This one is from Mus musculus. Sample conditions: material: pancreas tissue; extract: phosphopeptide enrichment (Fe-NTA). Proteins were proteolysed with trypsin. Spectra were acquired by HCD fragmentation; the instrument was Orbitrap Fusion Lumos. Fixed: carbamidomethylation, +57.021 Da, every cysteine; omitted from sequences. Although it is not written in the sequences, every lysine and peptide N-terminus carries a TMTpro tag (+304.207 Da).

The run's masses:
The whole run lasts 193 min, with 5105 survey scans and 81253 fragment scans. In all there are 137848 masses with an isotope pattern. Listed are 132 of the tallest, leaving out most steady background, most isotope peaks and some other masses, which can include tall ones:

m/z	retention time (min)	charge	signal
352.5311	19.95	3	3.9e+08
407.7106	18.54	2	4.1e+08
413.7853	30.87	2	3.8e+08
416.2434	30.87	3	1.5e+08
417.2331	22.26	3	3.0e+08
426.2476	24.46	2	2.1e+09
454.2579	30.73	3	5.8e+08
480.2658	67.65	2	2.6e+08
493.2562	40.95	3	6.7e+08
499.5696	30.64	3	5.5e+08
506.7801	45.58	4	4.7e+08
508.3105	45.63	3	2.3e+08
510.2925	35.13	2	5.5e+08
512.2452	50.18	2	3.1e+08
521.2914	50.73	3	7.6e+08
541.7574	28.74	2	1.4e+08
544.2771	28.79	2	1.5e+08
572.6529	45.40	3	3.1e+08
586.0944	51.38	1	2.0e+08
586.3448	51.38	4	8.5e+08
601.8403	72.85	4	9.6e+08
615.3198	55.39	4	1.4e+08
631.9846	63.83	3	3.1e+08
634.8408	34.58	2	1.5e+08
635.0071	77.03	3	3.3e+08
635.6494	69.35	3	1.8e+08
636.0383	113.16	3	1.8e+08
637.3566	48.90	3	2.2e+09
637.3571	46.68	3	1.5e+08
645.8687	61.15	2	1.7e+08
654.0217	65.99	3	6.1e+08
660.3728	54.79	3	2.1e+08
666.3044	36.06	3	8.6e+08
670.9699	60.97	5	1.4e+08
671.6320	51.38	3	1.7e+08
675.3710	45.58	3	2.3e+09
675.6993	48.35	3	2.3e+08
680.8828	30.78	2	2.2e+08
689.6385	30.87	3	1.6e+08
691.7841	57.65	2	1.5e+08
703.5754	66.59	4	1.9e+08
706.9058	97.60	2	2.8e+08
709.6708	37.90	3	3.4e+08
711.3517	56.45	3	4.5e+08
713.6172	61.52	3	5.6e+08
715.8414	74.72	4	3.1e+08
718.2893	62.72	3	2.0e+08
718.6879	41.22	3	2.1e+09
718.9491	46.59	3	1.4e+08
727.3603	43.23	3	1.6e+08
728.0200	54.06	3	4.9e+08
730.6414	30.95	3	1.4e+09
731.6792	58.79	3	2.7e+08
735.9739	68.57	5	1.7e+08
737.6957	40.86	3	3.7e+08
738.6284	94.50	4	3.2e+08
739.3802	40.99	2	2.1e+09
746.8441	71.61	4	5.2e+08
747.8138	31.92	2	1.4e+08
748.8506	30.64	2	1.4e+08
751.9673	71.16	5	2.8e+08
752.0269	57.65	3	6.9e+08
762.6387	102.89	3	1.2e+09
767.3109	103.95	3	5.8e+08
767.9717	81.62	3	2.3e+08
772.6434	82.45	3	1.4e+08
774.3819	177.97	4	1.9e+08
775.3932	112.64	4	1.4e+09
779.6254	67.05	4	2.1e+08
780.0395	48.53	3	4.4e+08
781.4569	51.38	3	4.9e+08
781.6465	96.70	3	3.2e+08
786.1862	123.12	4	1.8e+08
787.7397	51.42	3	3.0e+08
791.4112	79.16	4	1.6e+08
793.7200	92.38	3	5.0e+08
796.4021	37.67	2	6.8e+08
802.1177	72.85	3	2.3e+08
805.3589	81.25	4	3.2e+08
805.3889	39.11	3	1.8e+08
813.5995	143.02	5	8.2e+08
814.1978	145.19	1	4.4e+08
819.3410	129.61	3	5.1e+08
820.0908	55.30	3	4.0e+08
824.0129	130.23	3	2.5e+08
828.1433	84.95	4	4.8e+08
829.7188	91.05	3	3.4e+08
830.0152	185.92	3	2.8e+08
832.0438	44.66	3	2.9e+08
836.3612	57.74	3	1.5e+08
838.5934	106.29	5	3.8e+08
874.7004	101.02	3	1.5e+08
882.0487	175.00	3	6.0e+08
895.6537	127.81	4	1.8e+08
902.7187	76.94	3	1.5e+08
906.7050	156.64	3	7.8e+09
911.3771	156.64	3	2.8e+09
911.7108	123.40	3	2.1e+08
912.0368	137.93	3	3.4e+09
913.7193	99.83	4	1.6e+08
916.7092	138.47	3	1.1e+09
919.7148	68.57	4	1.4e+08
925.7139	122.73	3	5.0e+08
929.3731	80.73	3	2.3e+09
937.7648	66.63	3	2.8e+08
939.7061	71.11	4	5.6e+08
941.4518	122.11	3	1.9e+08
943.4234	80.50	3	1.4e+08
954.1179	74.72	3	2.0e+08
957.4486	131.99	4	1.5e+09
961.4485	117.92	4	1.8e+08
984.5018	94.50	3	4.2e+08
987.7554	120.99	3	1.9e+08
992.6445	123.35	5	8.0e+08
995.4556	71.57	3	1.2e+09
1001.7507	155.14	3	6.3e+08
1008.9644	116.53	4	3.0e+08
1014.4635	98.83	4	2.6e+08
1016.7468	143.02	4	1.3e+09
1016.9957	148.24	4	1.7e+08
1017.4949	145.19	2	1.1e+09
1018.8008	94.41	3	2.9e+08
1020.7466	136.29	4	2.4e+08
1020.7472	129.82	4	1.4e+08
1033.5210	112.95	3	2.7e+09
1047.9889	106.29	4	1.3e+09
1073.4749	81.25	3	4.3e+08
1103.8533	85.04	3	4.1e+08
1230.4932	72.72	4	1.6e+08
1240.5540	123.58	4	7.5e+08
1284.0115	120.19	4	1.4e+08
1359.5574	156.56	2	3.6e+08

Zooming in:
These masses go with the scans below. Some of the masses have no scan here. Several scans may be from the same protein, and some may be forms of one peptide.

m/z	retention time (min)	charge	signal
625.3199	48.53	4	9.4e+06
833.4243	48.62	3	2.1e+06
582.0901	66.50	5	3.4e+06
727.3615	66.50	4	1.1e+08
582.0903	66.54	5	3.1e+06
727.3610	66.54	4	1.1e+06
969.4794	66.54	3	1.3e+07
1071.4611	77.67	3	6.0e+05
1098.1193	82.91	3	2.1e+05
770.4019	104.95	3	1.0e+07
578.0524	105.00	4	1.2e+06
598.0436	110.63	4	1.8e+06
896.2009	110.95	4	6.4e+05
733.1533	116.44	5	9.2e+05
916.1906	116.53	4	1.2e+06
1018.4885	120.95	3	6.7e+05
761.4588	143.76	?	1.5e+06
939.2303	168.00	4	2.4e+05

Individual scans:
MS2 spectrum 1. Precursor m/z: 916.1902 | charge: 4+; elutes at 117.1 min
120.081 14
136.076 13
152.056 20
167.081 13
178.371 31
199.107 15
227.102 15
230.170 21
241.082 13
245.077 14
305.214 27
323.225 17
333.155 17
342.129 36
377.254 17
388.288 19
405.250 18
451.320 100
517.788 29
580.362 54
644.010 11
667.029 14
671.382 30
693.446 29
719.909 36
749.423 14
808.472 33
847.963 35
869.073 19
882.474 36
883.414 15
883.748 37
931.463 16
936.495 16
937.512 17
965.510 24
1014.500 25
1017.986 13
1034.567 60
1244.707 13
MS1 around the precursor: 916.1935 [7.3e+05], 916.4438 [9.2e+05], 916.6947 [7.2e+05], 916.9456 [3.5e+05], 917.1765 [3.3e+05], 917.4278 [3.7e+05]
Peptide candidates: {"SSQSLEEKS[Phospho]QS[Phospho]PS[Phospho]PPPLPEDLEK": "85%"}
Source protein: Apoptotic chromatin condensation inducer in the nucleus (Acin1, Q9JIX8)
What each peak is:
451.320,y1
1034.567,y6
580.362,y2
719.909,y10^2+
342.129,internal PED
847.963,b10-H3PO4^2+
808.472,y4
671.382,y9^2+
517.788,y6^2+
693.446,y3
305.214,cleaved tag
405.250,internal PPPL
937.512,y5
931.463,b11-H3PO4^2+
936.495,b6
199.107,internal PE-CO
227.102,internal PE
749.423,b8^2+
245.077,internal ED
1244.707,y8

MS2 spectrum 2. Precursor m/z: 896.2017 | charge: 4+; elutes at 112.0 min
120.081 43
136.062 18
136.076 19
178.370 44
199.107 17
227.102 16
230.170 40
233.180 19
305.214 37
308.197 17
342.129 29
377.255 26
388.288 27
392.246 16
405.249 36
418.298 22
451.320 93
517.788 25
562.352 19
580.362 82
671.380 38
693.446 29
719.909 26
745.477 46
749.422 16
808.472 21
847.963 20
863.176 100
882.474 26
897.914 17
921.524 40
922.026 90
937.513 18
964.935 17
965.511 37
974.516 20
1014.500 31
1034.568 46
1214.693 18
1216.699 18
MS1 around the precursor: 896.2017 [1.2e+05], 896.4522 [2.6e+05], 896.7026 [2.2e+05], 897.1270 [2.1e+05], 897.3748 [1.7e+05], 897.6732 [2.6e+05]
Peptide candidates: {"SSQS[Phospho]LEEKSQS[Phospho]PSPPPLPEDLEK": "15%", "SSQSLEEKS[Phospho]QS[Phospho]PSPPPLPEDLEK": "15%", "SSQS[Phospho]LEEKSQSPS[Phospho]PPPLPEDLEK": "15%", "SSQSLEEKS[Phospho]QSPS[Phospho]PPPLPEDLEK": "10%"}
These differ only in where the modification sits.
Source protein: Apoptotic chromatin condensation inducer in the nucleus (Acin1, Q9JIX8), if the peptide is right
What each peak is (best match):
451.320,y1
580.362,y2
1034.568,y6
671.380,y9^2+
305.214,cleaved tag
405.249,internal PPPL
342.129,internal PED
693.446,y3
719.909,y10^2+
517.788,y6^2+
808.472,y4
847.963,b10-H3PO4^2+
562.352,y2-H2O
937.513,y5
308.197,internal PPL
392.246,b1

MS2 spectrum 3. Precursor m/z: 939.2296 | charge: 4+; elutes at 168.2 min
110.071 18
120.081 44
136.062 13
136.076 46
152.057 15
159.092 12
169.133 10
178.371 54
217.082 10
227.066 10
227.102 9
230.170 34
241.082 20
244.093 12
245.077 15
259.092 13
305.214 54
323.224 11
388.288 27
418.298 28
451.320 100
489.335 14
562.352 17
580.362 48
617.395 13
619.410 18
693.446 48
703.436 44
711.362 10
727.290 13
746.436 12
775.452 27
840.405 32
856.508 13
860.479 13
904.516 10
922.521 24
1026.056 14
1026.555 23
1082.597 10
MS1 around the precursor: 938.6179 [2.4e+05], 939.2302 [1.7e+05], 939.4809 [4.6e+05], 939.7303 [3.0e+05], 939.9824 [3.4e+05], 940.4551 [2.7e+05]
Peptide candidates: {"LAQENLKGS[Phospho]FEQDLYNMNNYLEK": "98%"}
Source protein: Apolipoprotein A-V (Apoa5, Q8C7G5)
What each peak is:
451.320,y1
305.214,cleaved tag
580.362,y2
693.446,y3
136.076,imm Y
120.081,imm F
703.436,b7^2+
418.298,b1
1026.555,b13-H3PO4^2+ isotope
562.352,y2-H2O
1026.056,b13-H3PO4^2+
489.335,b2
617.395,b3
856.508,y4
860.479,b5
244.093,internal EN
746.436,b4
1082.597,b14-H3PO4^2+
904.516,b11-H3PO4^2+

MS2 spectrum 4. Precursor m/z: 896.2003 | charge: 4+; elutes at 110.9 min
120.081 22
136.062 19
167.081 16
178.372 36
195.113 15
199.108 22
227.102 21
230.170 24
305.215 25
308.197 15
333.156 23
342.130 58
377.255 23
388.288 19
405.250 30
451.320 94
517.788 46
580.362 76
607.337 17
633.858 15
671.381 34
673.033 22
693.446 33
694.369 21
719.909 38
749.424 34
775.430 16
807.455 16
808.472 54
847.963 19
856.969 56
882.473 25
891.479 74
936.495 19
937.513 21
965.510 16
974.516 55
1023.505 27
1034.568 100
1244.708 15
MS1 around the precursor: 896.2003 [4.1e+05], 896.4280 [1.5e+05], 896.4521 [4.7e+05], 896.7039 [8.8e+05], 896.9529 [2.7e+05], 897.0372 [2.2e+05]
Against scan 1, this peptide measures about 79.96 Da lighter. Shared peaks include that scan's y3, y4, y5, y6, y6^2+, y8, y9^2+ and y10^2+.
Peptide candidates: {"SSQSLEEKSQS[Phospho]PS[Phospho]PPPLPEDLEK": "75%", "SSQSLEEKS[Phospho]QSPS[Phospho]PPPLPEDLEK": "20%"}
These differ only in where the modification sits.
Source protein: Apoptotic chromatin condensation inducer in the nucleus (Acin1, Q9JIX8)
What each peak is (best match):
1034.568,y6
451.320,y1
580.362,y2
891.479,b11-H3PO4^2+
342.130,internal PED
856.969,b10^2+
808.472,y4
517.788,y6^2+
719.909,y10^2+
749.424,b8^2+
671.381,y9^2+
693.446,y3
405.250,internal PPPL
1023.505,b13-H3PO4^2+
305.215,cleaved tag
199.108,internal PE-CO
227.102,internal PE
694.369,b4
937.513,y5
847.963,b10-H2O^2+
936.495,b6
607.337,b3
807.455,b5
195.113,internal PP
308.197,internal PPL
1244.708,y8

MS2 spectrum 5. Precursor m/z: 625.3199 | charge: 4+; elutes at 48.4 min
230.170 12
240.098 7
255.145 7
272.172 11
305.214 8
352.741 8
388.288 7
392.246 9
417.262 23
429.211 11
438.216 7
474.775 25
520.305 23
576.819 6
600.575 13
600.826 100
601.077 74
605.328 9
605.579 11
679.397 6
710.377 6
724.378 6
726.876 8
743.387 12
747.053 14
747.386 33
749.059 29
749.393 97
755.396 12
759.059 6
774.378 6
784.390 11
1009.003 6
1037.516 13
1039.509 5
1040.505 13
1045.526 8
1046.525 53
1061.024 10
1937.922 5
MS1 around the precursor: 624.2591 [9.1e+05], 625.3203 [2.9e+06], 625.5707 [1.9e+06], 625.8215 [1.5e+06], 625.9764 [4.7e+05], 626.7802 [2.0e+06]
Peptide candidates: {"SEEKGES[Phospho]DDEKPR": "85%"}
Source protein: Apoptotic chromatin condensation inducer in the nucleus (Acin1, Q9JIX8)
What each peak is:
600.826,p-H3PO4^4+
601.077,p-H3PO4^4+ isotope
474.775,y5^2+
417.262,y4^2+
784.390,b9-H3PO4^2+
272.172,y2
392.246,b1
726.876,b8-H3PO4^2+
305.214,cleaved tag
352.741,y3^2+
255.145,y2-NH3

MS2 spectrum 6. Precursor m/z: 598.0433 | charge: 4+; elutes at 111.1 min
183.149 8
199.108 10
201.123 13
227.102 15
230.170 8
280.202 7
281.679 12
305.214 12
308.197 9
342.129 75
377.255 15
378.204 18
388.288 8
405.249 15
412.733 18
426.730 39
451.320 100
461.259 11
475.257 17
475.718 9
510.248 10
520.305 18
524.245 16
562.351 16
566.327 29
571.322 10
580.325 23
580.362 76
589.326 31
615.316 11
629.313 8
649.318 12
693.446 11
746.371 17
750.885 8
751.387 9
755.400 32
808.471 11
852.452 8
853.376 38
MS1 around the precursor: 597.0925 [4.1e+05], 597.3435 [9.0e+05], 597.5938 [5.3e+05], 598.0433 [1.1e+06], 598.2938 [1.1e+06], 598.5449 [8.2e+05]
Against scan 1, this peptide measures about 1272.59 Da lighter. The peaks in common include that scan's y1, y2, y3 and y4.
Peptide candidates: {"SQS[Phospho]PS[Phospho]PPPLPEDLEK": "98%"}
Source protein: Apoptotic chromatin condensation inducer in the nucleus (Acin1, Q9JIX8)
What each peak is:
451.320,y1
580.362,y2
342.129,internal PED
853.376,b5-H3PO4
589.326,b3-H3PO4
520.305,b2
562.351,y2-H2O
405.249,internal PPPL
649.318,internal PPLPED
281.679,y2-H2O^2+
305.214,cleaved tag
808.471,y4
693.446,y3
308.197,internal PPL

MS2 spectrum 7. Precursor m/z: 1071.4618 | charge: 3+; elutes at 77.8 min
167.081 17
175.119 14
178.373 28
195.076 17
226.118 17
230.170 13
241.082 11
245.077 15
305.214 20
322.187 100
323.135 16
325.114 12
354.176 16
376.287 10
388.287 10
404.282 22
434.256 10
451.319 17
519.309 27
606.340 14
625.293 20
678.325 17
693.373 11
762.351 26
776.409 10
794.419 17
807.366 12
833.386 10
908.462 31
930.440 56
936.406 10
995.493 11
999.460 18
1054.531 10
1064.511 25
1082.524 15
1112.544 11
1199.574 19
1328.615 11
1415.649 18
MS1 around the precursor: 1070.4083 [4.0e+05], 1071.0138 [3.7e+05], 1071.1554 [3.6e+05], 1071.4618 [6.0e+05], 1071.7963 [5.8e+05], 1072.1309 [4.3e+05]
Peptide candidates: {"VDSSTNSSPS[Phospho]PQQSESLS[Phospho]PAHTSDFR": "85%", "VDSSTNSS[Phospho]PSPQQSESLS[Phospho]PAHTSDFR": "10%"}
These differ only in where the modification sits.
Source protein: B-cell CLL/lymphoma 7 protein family member B (Bcl7b, Q921K9)
What each peak is (best match):
322.187,y2
930.440,y8
908.462,b6
519.309,b2
762.351,y6
1064.511,b8-H2O
404.282,b1
305.214,cleaved tag
625.293,y5
1199.574,y11-H3PO4
999.460,y9-H3PO4
1415.649,y13-H3PO4
794.419,b5
226.118,internal PQ
354.176,internal PQQ
1082.524,b8
175.119,y1
606.340,b3
693.373,b4
995.493,b7
1328.615,y12-H3PO4
1112.544,y10-H3PO4
833.386,y7
776.409,b5-H2O
1054.531,a8
376.287,a1

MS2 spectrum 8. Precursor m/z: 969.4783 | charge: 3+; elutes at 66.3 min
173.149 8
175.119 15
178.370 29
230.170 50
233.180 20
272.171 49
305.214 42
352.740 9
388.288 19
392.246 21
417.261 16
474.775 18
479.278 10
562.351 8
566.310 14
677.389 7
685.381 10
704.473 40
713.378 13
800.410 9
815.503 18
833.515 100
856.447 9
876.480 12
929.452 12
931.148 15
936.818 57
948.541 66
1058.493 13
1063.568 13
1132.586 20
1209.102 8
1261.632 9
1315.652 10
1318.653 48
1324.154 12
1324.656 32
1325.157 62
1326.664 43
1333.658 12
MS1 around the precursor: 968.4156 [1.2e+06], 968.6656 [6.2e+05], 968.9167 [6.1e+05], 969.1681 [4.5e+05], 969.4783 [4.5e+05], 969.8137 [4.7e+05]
Relative to scan 5, this peptide measures about 408.16 Da heavier. Recurring here: that scan's b1, y2, y3^2+, y4^2+ and y5^2+.
Peptide candidates: {"SSSFSEEKGES[Phospho]DDEKPR": "99%"}
Source protein: Apoptotic chromatin condensation inducer in the nucleus (Acin1, Q9JIX8)
What each peak is:
833.515,y4
948.541,y5
936.818,p-H3PO4^3+
272.171,y2
1318.653,y9-H3PO4
305.214,cleaved tag
704.473,y3
392.246,b1
1132.586,y7-H3PO4
815.503,y4-H2O
474.775,y5^2+
417.261,y4^2+
175.119,y1
566.310,b3
713.378,b4
1058.493,b7
1063.568,y6
929.452,b6
479.278,b2
685.381,a4
800.410,b5
1261.632,y8-H3PO4
352.740,y3^2+
562.351,internal EK
1209.102,y16-H3PO4^2+

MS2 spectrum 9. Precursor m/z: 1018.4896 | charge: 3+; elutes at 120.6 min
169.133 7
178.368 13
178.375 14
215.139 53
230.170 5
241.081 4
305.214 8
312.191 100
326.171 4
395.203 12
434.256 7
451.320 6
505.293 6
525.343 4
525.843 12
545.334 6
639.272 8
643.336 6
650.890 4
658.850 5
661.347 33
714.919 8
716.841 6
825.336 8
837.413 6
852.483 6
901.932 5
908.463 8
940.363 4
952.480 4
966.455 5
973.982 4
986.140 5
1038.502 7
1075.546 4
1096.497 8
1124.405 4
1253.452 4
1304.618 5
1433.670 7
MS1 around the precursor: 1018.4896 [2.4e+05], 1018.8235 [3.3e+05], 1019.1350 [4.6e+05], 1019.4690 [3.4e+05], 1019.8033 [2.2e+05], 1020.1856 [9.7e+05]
Peptide candidates: {"EASS[Phospho]PPTHIQLQEEMEPVEGPAPPV": "70%", "EAS[Phospho]SPPTHIQLQEEMEPVEGPAPPV": "15%"}
These differ only in where the modification sits.
Source protein: Apoptotic chromatin condensation inducer in the nucleus (Acin1, Q9JIX8)
What each peak is (best match):
312.191,y3
215.139,y2
661.347,b4-H3PO4
305.214,cleaved tag
1096.497,b16^2+
434.256,b1
837.413,b12^2+
716.841,b10^2+
505.293,b2
1304.618,b9
901.932,b13^2+
966.455,b14^2+
326.171,internal EPV

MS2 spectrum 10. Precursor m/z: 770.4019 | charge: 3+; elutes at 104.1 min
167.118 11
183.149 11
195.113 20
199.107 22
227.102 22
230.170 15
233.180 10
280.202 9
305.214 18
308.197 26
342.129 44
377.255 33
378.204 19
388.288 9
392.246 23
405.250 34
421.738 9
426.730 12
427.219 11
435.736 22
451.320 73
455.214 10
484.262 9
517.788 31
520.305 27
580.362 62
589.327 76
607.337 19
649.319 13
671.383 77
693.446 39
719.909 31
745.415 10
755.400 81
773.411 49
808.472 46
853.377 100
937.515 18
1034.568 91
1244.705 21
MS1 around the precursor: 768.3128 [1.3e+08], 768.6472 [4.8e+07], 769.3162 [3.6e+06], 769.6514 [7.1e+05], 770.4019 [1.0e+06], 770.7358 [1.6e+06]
Against scan 6, the neutral mass is about 79.96 Da lighter. The peaks in common include that scan's b2, y1, y2, y3 and y4.
Peptide candidates: {"SQS[Phospho]PSPPPLPEDLEK": "95%", "SQSPS[Phospho]PPPLPEDLEK": "5%"}
These differ only in where the modification sits.
Source protein: Apoptotic chromatin condensation inducer in the nucleus (Acin1, Q9JIX8)
What each peak is (best match):
853.377,b5-H2O
1034.568,y6
671.383,y9^2+
589.327,b3-H3PO4
451.320,y1
580.362,y2
773.411,b5-H3PO4
808.472,y4
342.129,internal PED
693.446,y3
405.250,internal PPPL
517.788,y6^2+
719.909,y10^2+
520.305,b2
308.197,internal PPL
392.246,b1
199.107,internal PE-CO
227.102,internal PE
1244.705,y8
195.113,internal PP
937.515,y5
305.214,cleaved tag
649.319,internal PPLPED
167.118,internal PP-CO
455.214,internal LPED

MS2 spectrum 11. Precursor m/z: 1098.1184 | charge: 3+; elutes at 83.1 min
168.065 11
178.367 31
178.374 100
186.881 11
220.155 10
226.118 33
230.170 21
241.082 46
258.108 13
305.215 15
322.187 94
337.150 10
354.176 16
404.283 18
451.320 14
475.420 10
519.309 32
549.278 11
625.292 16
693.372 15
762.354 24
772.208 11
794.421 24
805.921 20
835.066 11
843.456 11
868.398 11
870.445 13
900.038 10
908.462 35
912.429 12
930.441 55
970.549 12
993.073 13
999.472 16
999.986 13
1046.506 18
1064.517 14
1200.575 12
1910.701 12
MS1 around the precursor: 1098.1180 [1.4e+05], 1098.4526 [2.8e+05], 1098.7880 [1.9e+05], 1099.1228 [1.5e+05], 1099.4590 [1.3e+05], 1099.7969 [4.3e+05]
Relative to scan 7, this peptide measures about 79.97 Da heavier. The peaks in common include that scan's b2, b4, b5, b6, y2, y5, y6 and y8.
Peptide candidates: {"VDSSTNSS[Phospho]PS[Phospho]PQQSESLS[Phospho]PAHTSDFR": "70%", "VDSSTNS[Phospho]SPS[Phospho]PQQSESLS[Phospho]PAHTSDFR": "15%"}
These differ only in where the modification sits.
Source protein: B-cell CLL/lymphoma 7 protein family member B (Bcl7b, Q921K9)
What each peak is (best match):
322.187,y2
930.441,y8
908.462,b6
226.118,internal PQ
519.309,b2
762.354,y6
794.421,b5
404.283,b1
354.176,internal PQQ
625.292,y5
999.472,y9-H3PO4
305.215,cleaved tag
693.372,b4
1064.517,b8-H3PO4
912.429,y8-H2O

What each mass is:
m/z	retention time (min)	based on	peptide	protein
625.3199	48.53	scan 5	SEEKGES[Phospho]DDEKPR	Acin1
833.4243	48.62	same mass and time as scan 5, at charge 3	SEEKGES[Phospho]DDEKPR	Acin1
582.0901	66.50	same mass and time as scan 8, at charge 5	SSSFSEEKGES[Phospho]DDEKPR	Acin1
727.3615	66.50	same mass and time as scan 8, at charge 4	SSSFSEEKGES[Phospho]DDEKPR	Acin1
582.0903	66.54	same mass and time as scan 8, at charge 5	SSSFSEEKGES[Phospho]DDEKPR	Acin1
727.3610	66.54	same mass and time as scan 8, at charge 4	SSSFSEEKGES[Phospho]DDEKPR	Acin1
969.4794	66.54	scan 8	SSSFSEEKGES[Phospho]DDEKPR	Acin1
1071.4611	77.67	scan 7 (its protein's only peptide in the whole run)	VDSSTNSSPS[Phospho]PQQSESLS[Phospho]PAHTSDFR (site uncertain)	Bcl7b (rests on one peptide)
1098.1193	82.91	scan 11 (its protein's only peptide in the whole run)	VDSSTNSS[Phospho]PS[Phospho]PQQSESLS[Phospho]PAHTSDFR (site uncertain)	Bcl7b (rests on one peptide)
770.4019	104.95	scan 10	SQS[Phospho]PSPPPLPEDLEK (site uncertain)	Acin1
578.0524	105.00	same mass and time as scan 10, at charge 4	SQS[Phospho]PSPPPLPEDLEK (site uncertain)	Acin1
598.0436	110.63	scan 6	SQS[Phospho]PS[Phospho]PPPLPEDLEK	Acin1
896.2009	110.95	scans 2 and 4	SSQSLEEKSQS[Phospho]PS[Phospho]PPPLPEDLEK (site uncertain)	Acin1
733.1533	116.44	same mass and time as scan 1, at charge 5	SSQSLEEKS[Phospho]QS[Phospho]PS[Phospho]PPPLPEDLEK	Acin1
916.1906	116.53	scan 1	SSQSLEEKS[Phospho]QS[Phospho]PS[Phospho]PPPLPEDLEK	Acin1
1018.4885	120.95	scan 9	EASS[Phospho]PPTHIQLQEEMEPVEGPAPPV (site uncertain)	Acin1
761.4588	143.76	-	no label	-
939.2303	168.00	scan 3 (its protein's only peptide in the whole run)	LAQENLKGS[Phospho]FEQDLYNMNNYLEK	Apoa5 (rests on one peptide)

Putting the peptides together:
- Scans 1, 4, 5, 6, 8, 9 and 10: 5 peptides of Apoptotic chromatin condensation inducer in the nucleus (Acin1, Q9JIX8). These scans cover residues 206-222, 379-401 and 425-449 of its 1338 residues. Scan 2 may belong here too.